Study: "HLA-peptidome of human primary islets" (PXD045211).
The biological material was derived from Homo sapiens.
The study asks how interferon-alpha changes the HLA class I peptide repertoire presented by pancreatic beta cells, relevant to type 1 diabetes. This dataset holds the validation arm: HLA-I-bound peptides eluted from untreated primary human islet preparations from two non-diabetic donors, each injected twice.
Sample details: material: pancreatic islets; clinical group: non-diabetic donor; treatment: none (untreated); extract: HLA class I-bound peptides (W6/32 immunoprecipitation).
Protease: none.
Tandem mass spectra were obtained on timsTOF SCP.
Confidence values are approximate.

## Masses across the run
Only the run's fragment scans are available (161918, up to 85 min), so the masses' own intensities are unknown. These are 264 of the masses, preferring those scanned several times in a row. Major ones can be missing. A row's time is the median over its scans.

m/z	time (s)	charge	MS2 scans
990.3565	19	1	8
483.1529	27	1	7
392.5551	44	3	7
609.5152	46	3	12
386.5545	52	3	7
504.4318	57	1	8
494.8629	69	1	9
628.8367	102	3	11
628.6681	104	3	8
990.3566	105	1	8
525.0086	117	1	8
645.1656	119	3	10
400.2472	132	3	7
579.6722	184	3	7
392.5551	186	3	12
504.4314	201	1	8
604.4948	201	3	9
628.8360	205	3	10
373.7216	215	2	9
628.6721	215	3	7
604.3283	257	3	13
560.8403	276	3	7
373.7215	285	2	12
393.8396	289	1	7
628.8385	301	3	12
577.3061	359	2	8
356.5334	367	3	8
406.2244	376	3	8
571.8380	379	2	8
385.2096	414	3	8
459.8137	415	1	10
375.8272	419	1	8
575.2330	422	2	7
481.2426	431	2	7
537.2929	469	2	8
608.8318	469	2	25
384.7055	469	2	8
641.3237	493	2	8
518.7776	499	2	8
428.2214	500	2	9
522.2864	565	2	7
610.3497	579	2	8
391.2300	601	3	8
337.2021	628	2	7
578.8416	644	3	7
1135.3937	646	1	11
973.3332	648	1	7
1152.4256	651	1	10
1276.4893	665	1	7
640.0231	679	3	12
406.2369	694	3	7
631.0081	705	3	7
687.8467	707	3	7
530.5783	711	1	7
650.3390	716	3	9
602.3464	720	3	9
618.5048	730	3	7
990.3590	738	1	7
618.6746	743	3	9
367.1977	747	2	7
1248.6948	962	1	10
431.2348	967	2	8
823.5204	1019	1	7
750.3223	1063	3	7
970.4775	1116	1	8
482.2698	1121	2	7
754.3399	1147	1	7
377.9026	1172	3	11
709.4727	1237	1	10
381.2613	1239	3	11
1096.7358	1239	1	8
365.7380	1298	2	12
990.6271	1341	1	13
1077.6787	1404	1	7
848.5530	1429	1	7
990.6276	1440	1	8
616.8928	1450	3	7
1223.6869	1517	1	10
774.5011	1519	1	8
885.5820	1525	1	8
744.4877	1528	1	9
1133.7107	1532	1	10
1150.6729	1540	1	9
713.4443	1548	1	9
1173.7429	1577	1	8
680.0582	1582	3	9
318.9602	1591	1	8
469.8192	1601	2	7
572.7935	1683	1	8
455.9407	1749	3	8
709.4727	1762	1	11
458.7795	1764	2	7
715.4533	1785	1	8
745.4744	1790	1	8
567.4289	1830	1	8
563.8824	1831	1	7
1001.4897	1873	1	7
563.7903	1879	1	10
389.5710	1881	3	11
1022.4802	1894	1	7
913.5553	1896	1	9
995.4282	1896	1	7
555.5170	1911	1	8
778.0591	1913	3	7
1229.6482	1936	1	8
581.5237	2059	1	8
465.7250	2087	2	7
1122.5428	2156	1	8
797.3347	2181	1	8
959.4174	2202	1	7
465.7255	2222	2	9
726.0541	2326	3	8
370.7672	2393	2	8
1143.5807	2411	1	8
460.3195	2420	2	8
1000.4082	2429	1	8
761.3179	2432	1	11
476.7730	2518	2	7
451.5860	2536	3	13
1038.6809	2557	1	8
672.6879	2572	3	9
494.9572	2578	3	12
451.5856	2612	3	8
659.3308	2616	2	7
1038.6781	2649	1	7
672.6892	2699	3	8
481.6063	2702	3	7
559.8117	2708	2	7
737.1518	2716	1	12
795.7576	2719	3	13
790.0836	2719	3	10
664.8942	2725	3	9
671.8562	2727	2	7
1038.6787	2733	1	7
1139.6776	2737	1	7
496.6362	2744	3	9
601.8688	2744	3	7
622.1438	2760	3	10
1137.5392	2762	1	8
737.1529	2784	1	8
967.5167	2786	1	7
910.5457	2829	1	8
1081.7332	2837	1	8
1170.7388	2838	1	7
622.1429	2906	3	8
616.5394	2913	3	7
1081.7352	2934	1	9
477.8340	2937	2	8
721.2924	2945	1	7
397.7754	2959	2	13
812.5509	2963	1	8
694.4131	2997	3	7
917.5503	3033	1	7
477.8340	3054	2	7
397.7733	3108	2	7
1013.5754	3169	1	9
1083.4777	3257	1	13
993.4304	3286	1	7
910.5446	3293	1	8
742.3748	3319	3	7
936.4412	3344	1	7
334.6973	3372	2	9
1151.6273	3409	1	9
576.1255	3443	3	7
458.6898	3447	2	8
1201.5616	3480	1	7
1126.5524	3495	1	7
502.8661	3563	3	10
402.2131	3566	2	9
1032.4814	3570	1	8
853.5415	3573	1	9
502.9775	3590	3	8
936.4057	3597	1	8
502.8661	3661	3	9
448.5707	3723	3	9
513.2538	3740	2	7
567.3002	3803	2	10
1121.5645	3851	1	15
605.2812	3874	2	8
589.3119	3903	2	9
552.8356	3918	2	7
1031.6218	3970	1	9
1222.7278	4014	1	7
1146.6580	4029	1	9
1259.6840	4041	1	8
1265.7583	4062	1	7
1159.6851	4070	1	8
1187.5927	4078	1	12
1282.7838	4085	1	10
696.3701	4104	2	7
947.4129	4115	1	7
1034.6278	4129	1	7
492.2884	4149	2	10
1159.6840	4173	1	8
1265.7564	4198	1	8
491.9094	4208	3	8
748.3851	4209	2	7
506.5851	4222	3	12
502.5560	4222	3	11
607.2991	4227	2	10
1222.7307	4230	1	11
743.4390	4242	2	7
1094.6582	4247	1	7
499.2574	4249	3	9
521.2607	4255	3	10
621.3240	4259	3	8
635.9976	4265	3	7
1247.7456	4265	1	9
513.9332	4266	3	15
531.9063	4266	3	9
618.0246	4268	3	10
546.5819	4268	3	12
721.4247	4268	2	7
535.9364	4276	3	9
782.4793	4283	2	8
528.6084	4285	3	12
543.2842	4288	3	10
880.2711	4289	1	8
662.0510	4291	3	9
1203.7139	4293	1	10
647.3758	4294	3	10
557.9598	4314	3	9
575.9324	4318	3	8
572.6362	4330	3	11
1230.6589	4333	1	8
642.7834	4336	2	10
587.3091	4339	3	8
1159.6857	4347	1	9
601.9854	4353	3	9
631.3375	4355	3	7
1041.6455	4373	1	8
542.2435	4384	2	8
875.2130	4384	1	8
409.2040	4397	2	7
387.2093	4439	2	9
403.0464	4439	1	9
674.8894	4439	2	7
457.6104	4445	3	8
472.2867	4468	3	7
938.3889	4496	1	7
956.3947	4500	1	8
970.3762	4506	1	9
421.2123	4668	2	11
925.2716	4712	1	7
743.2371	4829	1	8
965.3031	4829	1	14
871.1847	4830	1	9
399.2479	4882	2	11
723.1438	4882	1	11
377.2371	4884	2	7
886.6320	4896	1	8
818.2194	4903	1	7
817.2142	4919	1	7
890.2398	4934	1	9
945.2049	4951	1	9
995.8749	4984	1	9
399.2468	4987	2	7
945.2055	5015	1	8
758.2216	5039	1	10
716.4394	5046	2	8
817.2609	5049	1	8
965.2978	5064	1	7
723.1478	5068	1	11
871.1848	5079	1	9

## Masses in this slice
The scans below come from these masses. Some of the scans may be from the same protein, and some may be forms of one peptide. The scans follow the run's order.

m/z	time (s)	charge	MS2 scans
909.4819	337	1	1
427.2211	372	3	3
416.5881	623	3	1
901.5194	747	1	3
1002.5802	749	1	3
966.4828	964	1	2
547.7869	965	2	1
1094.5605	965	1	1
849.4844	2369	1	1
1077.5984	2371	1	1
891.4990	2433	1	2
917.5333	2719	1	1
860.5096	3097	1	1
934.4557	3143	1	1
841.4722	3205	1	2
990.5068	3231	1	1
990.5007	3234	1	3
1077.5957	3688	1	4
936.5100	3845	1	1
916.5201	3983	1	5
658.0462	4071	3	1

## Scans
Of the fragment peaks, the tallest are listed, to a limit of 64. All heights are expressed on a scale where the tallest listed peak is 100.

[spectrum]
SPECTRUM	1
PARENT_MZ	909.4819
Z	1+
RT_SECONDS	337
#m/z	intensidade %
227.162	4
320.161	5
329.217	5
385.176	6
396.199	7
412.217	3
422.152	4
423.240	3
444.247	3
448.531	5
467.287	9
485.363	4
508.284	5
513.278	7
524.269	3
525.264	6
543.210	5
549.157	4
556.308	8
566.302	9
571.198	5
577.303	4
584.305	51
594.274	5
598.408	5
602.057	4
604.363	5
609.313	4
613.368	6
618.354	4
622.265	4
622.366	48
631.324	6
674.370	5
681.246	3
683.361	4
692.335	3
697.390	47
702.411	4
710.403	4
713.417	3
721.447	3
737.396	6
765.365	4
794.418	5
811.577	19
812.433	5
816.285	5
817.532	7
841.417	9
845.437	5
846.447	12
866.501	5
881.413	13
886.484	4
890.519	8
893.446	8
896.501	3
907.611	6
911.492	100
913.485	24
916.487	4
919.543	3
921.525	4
Proposed sequence: ATDPKAIGH
Certainty: 0.99
Peak annotations: 584.305 is b6 | 622.366 is y6 | 697.390 is b7 | 566.302 is b6-H2O | 556.308 is a6 | 513.278 is b5 | 385.176 is b4 | 737.396 is y7 | 508.284 is y5-NH3 | 412.217 is internal-DPKA

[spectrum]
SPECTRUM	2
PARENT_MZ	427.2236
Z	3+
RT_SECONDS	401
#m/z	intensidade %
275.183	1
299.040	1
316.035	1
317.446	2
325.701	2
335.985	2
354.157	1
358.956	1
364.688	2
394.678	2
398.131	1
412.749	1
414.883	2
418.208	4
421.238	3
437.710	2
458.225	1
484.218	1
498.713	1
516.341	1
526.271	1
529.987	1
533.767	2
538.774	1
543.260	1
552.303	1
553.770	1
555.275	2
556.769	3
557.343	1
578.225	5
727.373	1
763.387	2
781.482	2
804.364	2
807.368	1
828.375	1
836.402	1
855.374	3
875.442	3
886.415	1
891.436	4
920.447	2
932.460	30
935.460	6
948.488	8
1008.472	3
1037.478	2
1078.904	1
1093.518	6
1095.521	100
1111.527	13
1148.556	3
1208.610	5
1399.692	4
Proposed sequence: unidentified

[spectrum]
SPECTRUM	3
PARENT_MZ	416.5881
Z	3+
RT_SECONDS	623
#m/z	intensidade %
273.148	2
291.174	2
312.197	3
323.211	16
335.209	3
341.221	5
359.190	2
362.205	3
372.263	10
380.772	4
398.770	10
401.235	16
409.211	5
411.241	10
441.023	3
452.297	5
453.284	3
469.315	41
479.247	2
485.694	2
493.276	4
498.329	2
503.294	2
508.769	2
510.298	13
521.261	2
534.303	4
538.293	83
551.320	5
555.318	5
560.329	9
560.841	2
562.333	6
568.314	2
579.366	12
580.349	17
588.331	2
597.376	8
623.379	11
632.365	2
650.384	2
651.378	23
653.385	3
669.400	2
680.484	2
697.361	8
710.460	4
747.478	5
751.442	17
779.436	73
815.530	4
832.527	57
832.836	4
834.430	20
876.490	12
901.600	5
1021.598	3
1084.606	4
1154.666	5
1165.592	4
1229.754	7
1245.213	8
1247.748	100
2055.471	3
Proposed sequence: RLMHIQPPKK
Certainty: 0.99
Peak annotations: 1247.748 is parent | 538.293 is b4 | 779.436 is b6 | 469.315 is y4 | 651.378 is b5 | 580.349 is y5-NH3 | 751.442 is a6 | 323.211 is internal-PPK | 401.235 is b3 | 510.298 is a4 | 876.490 is b7 | 623.379 is a5 | 372.263 is y3 | 597.376 is y5 | 551.320 is b9^2 | 1084.606 is b9-NH3 | 710.460 is y6 | 521.261 is b4-NH3

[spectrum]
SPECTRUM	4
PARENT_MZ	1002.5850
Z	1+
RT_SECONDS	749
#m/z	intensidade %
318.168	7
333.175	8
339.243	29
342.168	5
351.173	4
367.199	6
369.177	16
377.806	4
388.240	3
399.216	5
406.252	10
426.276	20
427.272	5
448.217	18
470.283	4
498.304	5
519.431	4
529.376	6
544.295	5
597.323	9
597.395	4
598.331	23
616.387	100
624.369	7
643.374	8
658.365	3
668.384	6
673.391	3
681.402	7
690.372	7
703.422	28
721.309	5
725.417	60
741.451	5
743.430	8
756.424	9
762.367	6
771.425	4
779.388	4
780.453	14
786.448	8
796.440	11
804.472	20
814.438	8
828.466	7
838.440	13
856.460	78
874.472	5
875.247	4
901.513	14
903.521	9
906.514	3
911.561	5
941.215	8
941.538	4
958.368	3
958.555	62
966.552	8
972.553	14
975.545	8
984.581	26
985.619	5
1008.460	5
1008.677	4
Proposed sequence: TPTSPLKMK
Certainty: 0.99
Peak annotations: 616.387 is y5 | 856.460 is b8 | 725.417 is b7 | 339.243 is internal-PLK | 703.422 is y6 | 984.581 is parent-H2O | 804.472 is y7 | 426.276 is internal-SPLK | 369.177 is b4-H2O | 901.513 is y8 | 838.440 is b8-H2O | 406.252 is y3 | 597.323 is b6 | 786.448 is y7-H2O | 828.466 is a8 | 624.369 is internal-PTSPLK | 427.272 is internal-SPLK isotope | 470.283 is internal-PLKM | 388.240 is y3-H2O

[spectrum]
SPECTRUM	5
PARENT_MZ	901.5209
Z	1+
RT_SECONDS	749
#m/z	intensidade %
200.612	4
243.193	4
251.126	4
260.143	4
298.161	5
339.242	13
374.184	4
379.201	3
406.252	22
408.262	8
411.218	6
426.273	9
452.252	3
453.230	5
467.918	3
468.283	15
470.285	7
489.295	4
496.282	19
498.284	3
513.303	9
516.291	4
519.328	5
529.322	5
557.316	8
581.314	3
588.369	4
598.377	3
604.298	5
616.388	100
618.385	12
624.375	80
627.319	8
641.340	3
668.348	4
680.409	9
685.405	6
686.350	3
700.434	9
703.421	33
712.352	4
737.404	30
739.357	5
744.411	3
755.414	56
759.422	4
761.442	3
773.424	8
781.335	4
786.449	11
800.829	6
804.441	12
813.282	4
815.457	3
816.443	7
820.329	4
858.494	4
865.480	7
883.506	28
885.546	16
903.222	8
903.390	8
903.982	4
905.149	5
Relative to scan 4, the neutral mass is about 101.06 Da lighter. The peaks in common include scan 4's y3, y5 and y6. Shifted by that mass: scan 4's b8 to 755.414 (b7 here).
Proposed sequence: PTSPLKMK
Certainty: 0.99
Peak annotations: 616.388 is y5 | 624.375 is b6 | 755.414 is b7 | 703.421 is y6 | 737.404 is b7-H2O | 883.506 is parent-H2O | 406.252 is y3 | 496.282 is b5 | 468.283 is a5 | 339.242 is internal-PLK | 786.449 is y7-H2O | 426.273 is internal-SPLK | 470.285 is internal-PLKM | 685.405 is y6-H2O | 519.328 is y4 | 260.143 is y2-H2O

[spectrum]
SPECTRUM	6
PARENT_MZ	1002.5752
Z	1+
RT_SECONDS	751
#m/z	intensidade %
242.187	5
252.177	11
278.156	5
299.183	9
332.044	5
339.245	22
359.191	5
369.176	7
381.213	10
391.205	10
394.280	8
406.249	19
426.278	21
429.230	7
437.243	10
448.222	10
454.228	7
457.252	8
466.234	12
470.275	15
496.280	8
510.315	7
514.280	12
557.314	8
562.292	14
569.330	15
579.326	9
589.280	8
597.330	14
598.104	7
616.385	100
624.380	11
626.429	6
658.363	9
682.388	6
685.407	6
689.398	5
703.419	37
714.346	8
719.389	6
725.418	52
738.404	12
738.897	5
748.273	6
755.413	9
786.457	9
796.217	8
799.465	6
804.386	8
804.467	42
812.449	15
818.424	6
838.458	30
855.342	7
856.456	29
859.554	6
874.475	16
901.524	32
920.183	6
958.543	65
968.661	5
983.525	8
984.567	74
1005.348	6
Same precursor as scan 4 and at about the same time. Recurring here: that scan's b6, b7, b8, y3, y5, y6, y7 and y8.
Proposed sequence: TPTSPLKMK
Certainty: 0.99
Peak annotations: 616.385 is y5 | 984.567 is parent-H2O | 725.418 is b7 | 804.467 is y7 | 703.419 is y6 | 901.524 is y8 | 838.458 is b8-H2O | 856.456 is b8 | 339.245 is internal-PLK | 426.278 is internal-SPLK | 406.249 is y3 | 569.330 is a6 | 470.275 is internal-PLKM | 597.330 is b6 | 466.234 is b5-H2O | 624.380 is internal-PTSPLK | 579.326 is b6-H2O | 786.457 is y7-H2O | 496.280 is internal-PTSPL | 369.176 is b4-H2O | 685.407 is y6-H2O | 278.156 is y2 | 242.187 is internal-LK

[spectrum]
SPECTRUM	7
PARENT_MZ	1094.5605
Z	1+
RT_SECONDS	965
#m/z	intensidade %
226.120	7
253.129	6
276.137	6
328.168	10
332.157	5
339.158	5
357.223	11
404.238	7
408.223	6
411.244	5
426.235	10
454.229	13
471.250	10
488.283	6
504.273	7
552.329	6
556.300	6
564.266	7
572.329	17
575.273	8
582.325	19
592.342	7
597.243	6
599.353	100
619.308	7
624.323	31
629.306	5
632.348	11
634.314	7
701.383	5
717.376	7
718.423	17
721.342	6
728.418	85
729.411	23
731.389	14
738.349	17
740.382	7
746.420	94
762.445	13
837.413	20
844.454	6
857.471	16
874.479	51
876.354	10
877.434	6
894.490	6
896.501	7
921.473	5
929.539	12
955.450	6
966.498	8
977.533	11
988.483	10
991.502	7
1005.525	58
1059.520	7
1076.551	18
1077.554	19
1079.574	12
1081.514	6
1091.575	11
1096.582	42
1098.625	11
Proposed sequence: KEVNKFQMA
Certainty: 0.99
Peak annotations: 599.353 is b5 | 746.420 is b6 | 728.418 is b6-H2O | 1005.525 is b8 | 874.479 is b7 | 624.323 is y5 | 729.411 is b6-NH3 | 837.413 is y7 | 1077.554 is parent-NH3 | 582.325 is b5-NH3 | 1076.551 is parent-H2O | 738.349 is y6 | 718.423 is a6 | 857.471 is b7-NH3 | 454.229 is b4-NH3 | 977.533 is a8 | 357.223 is b3 | 471.250 is b4 | 988.483 is b8-NH3 | 966.498 is y8 | 276.137 is internal-FQ | 721.342 is y6-NH3

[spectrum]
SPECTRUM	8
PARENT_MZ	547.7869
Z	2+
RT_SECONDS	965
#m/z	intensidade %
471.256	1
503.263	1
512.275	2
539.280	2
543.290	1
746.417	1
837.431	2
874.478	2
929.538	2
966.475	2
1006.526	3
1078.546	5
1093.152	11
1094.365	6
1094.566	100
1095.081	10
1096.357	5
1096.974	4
Same neutral mass as scan 7, in a different charge state and at about the same time. Shared peaks include that scan's b4, b6, b7 and y7.
Proposed sequence: KEVNKFQMA
Certainty: 0.90
Peak annotations: 1094.566 is parent | 874.478 is b7 | 837.431 is y7 | 966.475 is y8 | 503.263 is b8^2 | 746.417 is b6 | 471.256 is b4

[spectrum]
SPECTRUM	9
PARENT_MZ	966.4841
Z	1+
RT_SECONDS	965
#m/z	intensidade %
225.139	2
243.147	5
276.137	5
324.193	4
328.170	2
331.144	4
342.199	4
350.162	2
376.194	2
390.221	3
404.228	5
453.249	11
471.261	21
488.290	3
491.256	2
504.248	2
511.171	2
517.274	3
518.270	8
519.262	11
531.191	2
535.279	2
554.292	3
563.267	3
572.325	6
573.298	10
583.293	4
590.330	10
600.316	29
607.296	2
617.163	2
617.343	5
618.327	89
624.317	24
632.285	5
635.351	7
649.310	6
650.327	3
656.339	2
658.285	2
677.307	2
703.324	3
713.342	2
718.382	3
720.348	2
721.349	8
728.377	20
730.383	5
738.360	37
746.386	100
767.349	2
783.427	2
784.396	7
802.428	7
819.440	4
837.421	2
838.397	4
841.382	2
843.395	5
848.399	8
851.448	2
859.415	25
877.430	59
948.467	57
Against scan 7, this peptide measures about 128.08 Da lighter. The peaks in common include that scan's y5, y6 and y7. Shifted by that mass: scan 7's b7 to 746.386 (b6 here), b8 to 877.430 (b7 here).
Proposed sequence: EVNKFQMA
Certainty: 0.99
Peak annotations: 746.386 is b6 | 618.327 is b5 | 877.430 is b7 | 948.467 is parent-H2O | 738.360 is y6 | 600.316 is b5-H2O | 859.415 is b7-H2O | 624.317 is y5 | 471.261 is b4 | 728.377 is b6-H2O | 453.249 is b4-H2O | 590.330 is a5 | 518.270 is internal-NKFQ | 721.349 is y6-NH3 | 404.228 is internal-KFQ | 276.137 is internal-FQ | 243.147 is internal-NK | 331.144 is y3-H2O | 718.382 is a6 | 390.221 is internal-NKF | 837.421 is y7 | 535.279 is internal-KFQM | 607.296 is y5-NH3

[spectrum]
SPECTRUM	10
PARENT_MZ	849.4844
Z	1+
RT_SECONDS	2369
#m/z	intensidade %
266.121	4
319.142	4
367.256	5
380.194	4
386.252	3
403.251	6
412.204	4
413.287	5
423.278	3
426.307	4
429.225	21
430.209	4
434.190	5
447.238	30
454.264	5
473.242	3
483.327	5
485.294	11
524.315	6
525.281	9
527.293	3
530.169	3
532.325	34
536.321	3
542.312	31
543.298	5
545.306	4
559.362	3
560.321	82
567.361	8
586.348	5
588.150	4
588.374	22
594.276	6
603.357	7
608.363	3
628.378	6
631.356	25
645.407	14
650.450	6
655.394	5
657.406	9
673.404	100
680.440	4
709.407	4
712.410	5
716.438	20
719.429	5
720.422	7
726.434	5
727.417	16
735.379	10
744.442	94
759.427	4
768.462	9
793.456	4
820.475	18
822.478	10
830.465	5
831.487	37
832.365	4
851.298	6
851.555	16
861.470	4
Proposed sequence: FNGKLLAS
Certainty: 0.95
Peak annotations: 673.404 is b6 | 744.442 is b7 | 560.321 is b5 | 831.487 is parent-H2O | 532.325 is a5 | 542.312 is b5-H2O | 447.238 is b4 | 588.374 is y6 | 429.225 is b4-H2O | 716.438 is a7 | 727.417 is b7-NH3 | 645.407 is a6 | 403.251 is y4 | 726.434 is b7-H2O | 655.394 is b6-H2O | 543.298 is b5-NH3 | 426.307 is internal-KLLA | 319.142 is b3 | 430.209 is b4-NH3

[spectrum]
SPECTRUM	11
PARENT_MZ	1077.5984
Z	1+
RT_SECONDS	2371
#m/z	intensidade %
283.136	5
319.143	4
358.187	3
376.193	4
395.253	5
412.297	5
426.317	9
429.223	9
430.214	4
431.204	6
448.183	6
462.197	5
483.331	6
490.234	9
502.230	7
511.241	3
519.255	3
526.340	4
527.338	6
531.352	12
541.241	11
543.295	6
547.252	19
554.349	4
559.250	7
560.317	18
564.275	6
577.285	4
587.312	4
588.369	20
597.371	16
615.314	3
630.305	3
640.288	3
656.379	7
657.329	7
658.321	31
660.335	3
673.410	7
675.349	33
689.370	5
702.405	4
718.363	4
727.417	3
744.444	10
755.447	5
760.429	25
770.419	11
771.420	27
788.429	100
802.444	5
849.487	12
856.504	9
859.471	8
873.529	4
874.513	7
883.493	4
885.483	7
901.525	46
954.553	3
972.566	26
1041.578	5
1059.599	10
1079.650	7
Relative to scan 10, the neutral mass is about 228.11 Da heavier. Recurring here: scan 10's y6. Shifted by that mass: scan 10's b3 to 547.252 (b5 here), b4 to 675.349 (b6 here), b5 to 788.429 (b7 here), b6 to 901.525 (b8 here), b7 to 972.566 (b9 here).
Proposed sequence: VEFNGKLLAS
Certainty: 0.99
Peak annotations: 788.429 is b7 | 901.525 is b8 | 675.349 is b6 | 658.321 is b6-NH3 | 771.420 is b7-NH3 | 972.566 is b9 | 760.429 is a7 | 588.369 is y6 | 547.252 is b5 | 531.352 is y5 | 849.487 is y8 | 770.419 is b7-H2O | 1059.599 is parent-H2O | 490.234 is b4 | 657.329 is b6-H2O | 448.183 is internal-EFNG | 412.297 is internal-GKLL | 376.193 is b3 | 883.493 is b8-H2O | 319.143 is internal-FNG | 873.529 is a8 | 702.405 is y7 | 519.255 is a5 | 954.553 is b9-H2O

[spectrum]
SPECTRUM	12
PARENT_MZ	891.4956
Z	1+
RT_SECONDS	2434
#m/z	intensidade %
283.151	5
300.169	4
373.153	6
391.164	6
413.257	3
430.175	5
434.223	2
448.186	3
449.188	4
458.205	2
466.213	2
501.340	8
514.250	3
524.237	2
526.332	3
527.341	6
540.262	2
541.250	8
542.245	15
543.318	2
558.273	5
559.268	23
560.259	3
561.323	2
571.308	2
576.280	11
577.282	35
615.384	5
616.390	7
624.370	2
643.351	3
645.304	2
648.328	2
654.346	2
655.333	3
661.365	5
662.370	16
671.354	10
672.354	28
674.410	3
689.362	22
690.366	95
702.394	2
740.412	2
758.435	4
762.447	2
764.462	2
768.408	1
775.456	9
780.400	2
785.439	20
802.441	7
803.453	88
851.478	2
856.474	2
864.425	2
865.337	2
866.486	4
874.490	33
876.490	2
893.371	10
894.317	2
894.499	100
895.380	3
Proposed sequence: EFNGKLLA
Certainty: 0.99
Peak annotations: 874.490 is parent-NH3 | 689.362 is b6 | 785.439 is b7-NH3 | 576.280 is b5 | 671.354 is b6-H2O | 501.340 is y5 | 802.441 is b7 | 391.164 is b3 | 430.175 is b4-H2O | 615.384 is y6 | 558.273 is b5-H2O | 661.365 is a6 | 300.169 is internal-NGK | 413.257 is internal-NGKL | 448.186 is b4 | 762.447 is y7

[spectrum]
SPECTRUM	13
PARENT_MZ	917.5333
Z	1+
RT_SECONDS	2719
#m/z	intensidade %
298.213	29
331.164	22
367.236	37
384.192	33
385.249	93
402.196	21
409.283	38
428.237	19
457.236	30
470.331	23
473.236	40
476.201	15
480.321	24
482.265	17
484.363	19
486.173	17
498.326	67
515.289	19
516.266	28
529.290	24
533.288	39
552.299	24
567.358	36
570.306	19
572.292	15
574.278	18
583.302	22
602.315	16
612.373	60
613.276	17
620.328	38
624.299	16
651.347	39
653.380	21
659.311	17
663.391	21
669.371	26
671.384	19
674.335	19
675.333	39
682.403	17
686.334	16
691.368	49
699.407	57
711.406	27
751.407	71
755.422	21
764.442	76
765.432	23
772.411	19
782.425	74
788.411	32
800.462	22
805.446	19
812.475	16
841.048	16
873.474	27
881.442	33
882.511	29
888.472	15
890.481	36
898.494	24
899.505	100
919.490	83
Proposed sequence: LLASINSTV
Certainty: 0.95
Peak annotations: 899.505 is parent-H2O | 385.249 is b4 | 498.326 is b5 | 612.373 is b6 | 699.407 is b7 | 691.368 is y7 | 533.288 is y5 | 620.328 is y6 | 367.236 is b4-H2O | 298.213 is b3 | 516.266 is y5-NH3 | 480.321 is b5-H2O | 470.331 is a5 | 800.462 is b8 | 402.196 is y4-H2O | 515.289 is y5-H2O | 674.335 is y7-NH3 | 602.315 is y6-H2O

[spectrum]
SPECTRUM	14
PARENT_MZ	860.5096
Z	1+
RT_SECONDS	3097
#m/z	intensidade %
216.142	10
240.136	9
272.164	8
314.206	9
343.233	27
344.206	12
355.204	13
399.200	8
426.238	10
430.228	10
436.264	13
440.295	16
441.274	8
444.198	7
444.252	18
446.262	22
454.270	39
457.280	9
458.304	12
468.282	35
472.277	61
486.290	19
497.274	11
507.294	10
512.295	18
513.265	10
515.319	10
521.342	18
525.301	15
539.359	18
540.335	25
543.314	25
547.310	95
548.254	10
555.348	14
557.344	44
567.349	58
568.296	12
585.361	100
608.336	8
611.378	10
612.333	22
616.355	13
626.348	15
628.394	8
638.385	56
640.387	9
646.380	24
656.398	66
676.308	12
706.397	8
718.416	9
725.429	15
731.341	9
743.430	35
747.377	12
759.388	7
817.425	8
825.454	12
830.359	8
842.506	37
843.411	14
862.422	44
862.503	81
Proposed sequence: TLVTGLASV
Certainty: 0.75
Runners-up: TIKEALSV (prob. 0.20)
More than one sequence is compatible with the scan.
Peak annotations under the best match: 585.361 is b6 | 547.310 is y6 | 656.398 is b7 | 472.277 is b5 | 567.349 is b6-H2O | 638.385 is b7-H2O | 454.270 is b5-H2O | 842.506 is parent-H2O | 743.430 is b8 | 646.380 is y7 | 446.262 is y5 | 314.206 is b3 | 272.164 is internal-TGL | 628.394 is a7

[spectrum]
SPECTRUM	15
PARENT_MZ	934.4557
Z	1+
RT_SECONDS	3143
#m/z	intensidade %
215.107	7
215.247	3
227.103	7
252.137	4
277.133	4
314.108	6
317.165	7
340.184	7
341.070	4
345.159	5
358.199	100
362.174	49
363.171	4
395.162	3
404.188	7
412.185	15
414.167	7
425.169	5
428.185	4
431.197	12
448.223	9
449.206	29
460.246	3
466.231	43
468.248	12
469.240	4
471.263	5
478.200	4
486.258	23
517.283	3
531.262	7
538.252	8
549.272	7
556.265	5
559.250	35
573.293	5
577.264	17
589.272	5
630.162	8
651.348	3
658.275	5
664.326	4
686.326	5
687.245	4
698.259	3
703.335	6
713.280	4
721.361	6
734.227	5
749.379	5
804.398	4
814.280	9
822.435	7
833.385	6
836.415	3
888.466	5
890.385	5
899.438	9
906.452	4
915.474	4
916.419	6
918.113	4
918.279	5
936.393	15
Proposed sequence: DVFSQPEI
Certainty: 0.99
Peak annotations: 358.199 is y3 | 362.174 is b3 | 559.250 is b5-H2O | 449.206 is b4 | 486.258 is y4 | 577.264 is b5 | 431.197 is b4-H2O | 468.248 is y4-H2O | 227.103 is internal-PE | 340.184 is y3-H2O | 549.272 is a5 | 215.107 is b2 | 703.335 is y6-NH3 | 573.293 is y5 | 556.265 is y5-NH3 | 345.159 is internal-FSQ-H2O | 363.171 is internal-FSQ

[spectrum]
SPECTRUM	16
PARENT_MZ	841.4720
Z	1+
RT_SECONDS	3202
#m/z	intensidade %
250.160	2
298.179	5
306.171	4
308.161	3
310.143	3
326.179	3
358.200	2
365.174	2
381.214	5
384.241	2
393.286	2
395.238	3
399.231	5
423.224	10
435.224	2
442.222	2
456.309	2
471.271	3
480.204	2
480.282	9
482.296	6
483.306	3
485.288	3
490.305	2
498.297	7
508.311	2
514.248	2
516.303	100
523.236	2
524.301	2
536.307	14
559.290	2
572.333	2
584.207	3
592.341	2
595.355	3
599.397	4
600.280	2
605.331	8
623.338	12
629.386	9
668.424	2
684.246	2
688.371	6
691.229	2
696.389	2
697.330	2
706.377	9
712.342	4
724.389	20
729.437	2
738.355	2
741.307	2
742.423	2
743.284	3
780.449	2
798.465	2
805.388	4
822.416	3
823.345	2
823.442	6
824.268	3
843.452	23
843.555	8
Proposed sequence: DPLPISTV
Certainty: 0.99
Peak annotations: 516.303 is y5 | 724.389 is b7 | 536.307 is b5 | 623.338 is b6 | 423.224 is b4 | 629.386 is y6 | 706.377 is b7-H2O | 605.331 is b6-H2O | 498.297 is y5-H2O | 298.179 is a3 | 306.171 is y3 | 696.389 is a7 | 508.311 is a5

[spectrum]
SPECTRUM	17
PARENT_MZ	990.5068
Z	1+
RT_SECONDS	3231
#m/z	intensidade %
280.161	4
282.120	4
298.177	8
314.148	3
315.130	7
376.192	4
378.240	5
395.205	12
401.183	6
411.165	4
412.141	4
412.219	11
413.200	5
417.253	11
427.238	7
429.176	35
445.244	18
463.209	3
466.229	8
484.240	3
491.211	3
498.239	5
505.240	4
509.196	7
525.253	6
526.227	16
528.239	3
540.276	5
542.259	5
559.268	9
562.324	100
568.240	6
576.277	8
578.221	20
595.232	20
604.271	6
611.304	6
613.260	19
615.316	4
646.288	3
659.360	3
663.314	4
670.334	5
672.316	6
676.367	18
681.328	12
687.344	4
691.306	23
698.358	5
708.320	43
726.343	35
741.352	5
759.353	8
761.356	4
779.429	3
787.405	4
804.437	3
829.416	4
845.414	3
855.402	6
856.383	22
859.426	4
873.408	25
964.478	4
Proposed sequence: DAQNPSLFV
Certainty: 0.99
Peak annotations: 562.324 is y5 | 726.343 is b7 | 429.176 is b4 | 873.408 is b8 | 856.383 is b8-NH3 | 613.260 is b6 | 445.244 is internal-PSLF | 676.367 is y6 | 526.227 is b5 | 412.219 is internal-NPSL | 298.177 is internal-PSL | 509.196 is b5-NH3 | 315.130 is b3 | 855.402 is b8-H2O | 401.183 is a4 | 698.358 is a7 | 498.239 is a5 | 378.240 is y3 | 411.165 is b4-H2O | 280.161 is internal-PSL-H2O | 787.405 is y7-NH3 | 845.414 is a8 | 314.148 is internal-AQN

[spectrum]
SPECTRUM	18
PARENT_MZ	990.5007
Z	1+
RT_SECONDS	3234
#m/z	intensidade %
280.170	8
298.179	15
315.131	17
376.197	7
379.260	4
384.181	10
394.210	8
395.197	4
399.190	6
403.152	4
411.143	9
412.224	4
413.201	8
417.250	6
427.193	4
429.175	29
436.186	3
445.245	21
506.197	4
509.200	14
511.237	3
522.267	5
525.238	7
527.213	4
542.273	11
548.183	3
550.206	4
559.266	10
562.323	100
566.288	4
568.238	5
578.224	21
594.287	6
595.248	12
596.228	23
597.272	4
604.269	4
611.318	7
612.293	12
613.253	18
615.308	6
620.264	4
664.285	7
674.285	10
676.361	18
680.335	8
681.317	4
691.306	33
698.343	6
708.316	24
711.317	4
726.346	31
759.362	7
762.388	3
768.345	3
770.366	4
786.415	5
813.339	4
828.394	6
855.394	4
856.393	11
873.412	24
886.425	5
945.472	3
The same precursor as scan 17 and at about the same time. The peaks in common include that scan's b3, b4, b6, b7, b8, y5 and y6.
Proposed sequence: DAQNPSLFV
Certainty: 0.99
Peak annotations: 562.323 is y5 | 726.346 is b7 | 429.175 is b4 | 873.412 is b8 | 596.228 is b6-NH3 | 445.245 is internal-PSLF | 676.361 is y6 | 613.253 is b6 | 315.131 is b3 | 298.179 is internal-PSL | 509.200 is b5-NH3 | 595.248 is b6-H2O | 856.393 is b8-NH3 | 280.170 is internal-PSL-H2O | 698.343 is a7 | 786.415 is y7-H2O | 855.394 is b8-H2O | 427.193 is internal-QNPS | 412.224 is internal-NPSL

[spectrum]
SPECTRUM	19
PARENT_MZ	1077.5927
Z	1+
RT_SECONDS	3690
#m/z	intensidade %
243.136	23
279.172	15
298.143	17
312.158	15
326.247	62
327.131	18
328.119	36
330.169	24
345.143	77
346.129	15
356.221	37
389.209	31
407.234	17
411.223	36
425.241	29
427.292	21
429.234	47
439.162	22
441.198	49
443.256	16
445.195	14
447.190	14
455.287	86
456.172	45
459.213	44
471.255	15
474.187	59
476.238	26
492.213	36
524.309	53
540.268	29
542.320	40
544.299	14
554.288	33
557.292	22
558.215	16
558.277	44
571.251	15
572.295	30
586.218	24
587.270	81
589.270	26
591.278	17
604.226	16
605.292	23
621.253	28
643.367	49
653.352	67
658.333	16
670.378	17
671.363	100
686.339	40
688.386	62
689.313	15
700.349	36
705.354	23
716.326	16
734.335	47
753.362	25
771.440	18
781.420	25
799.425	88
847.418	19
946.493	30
Proposed sequence: VLLESEQFL
Certainty: 0.99
Peak annotations: 671.363 is b6 | 799.425 is b7 | 455.287 is b4 | 345.143 is internal-SEQ | 653.352 is b6-H2O | 326.247 is b3 | 474.187 is internal-ESEQ | 524.309 is b5-H2O | 643.367 is a6 | 734.335 is y6-H2O | 459.213 is internal-LESE | 542.320 is b5 | 356.221 is internal-LLE | 328.119 is internal-ESE-H2O | 492.213 is internal-SEQF | 946.493 is b8 | 781.420 is b7-H2O | 330.169 is internal-LES | 605.292 is y5-H2O | 427.292 is a4 | 847.418 is y7-H2O | 327.131 is internal-SEQ-H2O | 771.440 is a7 | 407.234 is y3 | 443.256 is internal-LLES | 346.129 is internal-ESE | 312.158 is internal-LES-H2O | 279.172 is y2

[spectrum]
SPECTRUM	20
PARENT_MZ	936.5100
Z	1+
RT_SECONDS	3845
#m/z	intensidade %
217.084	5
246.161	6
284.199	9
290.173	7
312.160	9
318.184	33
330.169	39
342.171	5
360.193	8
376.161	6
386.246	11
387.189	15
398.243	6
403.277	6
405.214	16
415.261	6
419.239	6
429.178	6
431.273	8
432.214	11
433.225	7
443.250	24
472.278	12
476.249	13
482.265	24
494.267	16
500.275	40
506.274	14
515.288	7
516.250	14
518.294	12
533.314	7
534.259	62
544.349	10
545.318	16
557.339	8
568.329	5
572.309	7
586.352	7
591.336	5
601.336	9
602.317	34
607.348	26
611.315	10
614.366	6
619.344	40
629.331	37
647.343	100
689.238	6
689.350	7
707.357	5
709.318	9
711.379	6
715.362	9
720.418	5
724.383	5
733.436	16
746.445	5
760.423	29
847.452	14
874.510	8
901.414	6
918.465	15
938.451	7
Proposed sequence: SEIIGFLSA
Certainty: 0.99
Peak annotations: 647.343 is b6 | 619.344 is a6 | 500.275 is b5 | 330.169 is b3 | 629.331 is b6-H2O | 318.184 is internal-IGF | 760.423 is b7 | 607.348 is y6 | 443.250 is b4 | 482.265 is b5-H2O | 494.267 is y5 | 405.214 is internal-GFLS | 847.452 is b8 | 476.249 is y5-H2O | 472.278 is a5 | 284.199 is internal-IIG | 431.273 is internal-IIGF | 290.173 is y3 | 415.261 is a4 | 419.239 is y4-H2O | 217.084 is b2 | 720.418 is y7

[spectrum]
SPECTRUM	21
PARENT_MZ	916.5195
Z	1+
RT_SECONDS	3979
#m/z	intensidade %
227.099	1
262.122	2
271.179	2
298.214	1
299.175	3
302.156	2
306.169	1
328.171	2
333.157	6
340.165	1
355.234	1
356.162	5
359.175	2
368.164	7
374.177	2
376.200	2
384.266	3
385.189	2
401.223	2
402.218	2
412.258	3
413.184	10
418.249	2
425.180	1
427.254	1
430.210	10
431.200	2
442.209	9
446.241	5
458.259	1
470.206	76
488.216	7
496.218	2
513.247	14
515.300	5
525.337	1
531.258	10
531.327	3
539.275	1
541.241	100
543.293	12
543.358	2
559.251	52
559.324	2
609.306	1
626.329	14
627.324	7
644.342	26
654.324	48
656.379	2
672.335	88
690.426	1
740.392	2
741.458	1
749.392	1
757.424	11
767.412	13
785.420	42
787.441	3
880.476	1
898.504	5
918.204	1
Proposed sequence: EPFGGAIII
Certainty: 0.99
Peak annotations: 541.241 is b6-H2O | 672.335 is b7 | 470.206 is b5-H2O | 559.251 is b6 | 654.324 is b7-H2O | 785.420 is b8 | 644.342 is a7 | 767.412 is b8-H2O | 543.293 is internal-PFGGAI | 757.424 is a8 | 413.184 is b4-H2O | 430.210 is internal-PFGGA | 531.258 is a6 | 488.216 is b5 | 333.157 is internal-FGGA | 898.504 is parent-H2O | 299.175 is internal-GGAI | 787.441 is y8 | 359.175 is internal-PFGG | 262.122 is internal-FGG | 302.156 is internal-PFG | 374.177 is b3 | 543.358 is y6 | 431.200 is b4 | 690.426 is y7 | 298.214 is internal-AII | 355.234 is internal-GAII | 227.099 is b2

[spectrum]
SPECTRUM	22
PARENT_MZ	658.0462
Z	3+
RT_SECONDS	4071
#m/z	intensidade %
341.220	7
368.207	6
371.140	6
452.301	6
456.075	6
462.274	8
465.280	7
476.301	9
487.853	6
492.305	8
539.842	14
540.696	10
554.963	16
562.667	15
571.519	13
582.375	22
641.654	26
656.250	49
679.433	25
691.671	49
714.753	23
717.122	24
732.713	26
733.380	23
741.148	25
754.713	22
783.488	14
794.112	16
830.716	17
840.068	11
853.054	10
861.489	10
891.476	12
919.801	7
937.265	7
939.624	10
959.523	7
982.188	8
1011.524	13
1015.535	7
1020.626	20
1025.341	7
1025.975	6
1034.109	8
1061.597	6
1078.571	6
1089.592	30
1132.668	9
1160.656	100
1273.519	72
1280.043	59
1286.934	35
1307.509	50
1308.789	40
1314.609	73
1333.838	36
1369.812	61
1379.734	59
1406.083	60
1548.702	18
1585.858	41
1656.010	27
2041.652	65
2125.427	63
Proposed sequence: unassigned

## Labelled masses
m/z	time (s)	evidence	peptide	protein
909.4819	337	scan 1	ATDPKAIGH	ATP6V0B
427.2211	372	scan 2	unknown	-
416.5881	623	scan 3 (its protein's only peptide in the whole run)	RLMHIQPPKK	MED19 (rests on one peptide)
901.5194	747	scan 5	PTSPLKMK	SMARCA5
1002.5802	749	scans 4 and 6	TPTSPLKMK	SMARCA5
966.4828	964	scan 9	EVNKFQMA	SRP14
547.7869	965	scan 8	KEVNKFQMA	SRP14
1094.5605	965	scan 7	KEVNKFQMA	SRP14
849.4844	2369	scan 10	FNGKLLAS	DDB1
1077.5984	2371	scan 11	VEFNGKLLAS	DDB1
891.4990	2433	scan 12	EFNGKLLA	DDB1
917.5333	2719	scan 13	LLASINSTV	DDB1
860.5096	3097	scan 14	TLVTGLASV (uncertain)	MFN1, if the peptide is right
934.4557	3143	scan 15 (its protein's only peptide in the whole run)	DVFSQPEI	HIVEP1 (rests on one peptide)
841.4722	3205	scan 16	DPLPISTV	INTS13
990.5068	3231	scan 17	DAQNPSLFV	ATP6V0B
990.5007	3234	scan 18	DAQNPSLFV	ATP6V0B
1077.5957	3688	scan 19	VLLESEQFL	SRP14
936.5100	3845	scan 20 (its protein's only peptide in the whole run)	SEIIGFLSA	GLMN (rests on one peptide)
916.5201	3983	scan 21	EPFGGAIII	DDB1
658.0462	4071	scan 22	unknown	-

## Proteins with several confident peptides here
- Scans 1, 17 and 18: 2 peptides of V-type proton ATPase 21 kDa proteolipid subunit c'' (ATP6V0B, Q99437). These scans cover residues 120-128 and 166-174 of its 205 residues.
- Scans 4, 5 and 6: 2 peptides of SWI/SNF-related matrix-associated actin-dependent regulator of chromatin subfamily A member 5 (SMARCA5, O60264). These scans cover residues 113-121 of its 1052 residues.
- Scans 7, 8, 9 and 19: 3 peptides of Signal recognition particle 14 kDa protein (SRP14, P37108). These scans cover residues 2-10 and 74-82 of its 136 residues.
- Scans 10, 11, 12, 13 and 21: 5 peptides of DNA damage-binding protein 1 (DDB1, Q16531). These scans cover residues 224-232 and 874-888 of its 1140 residues.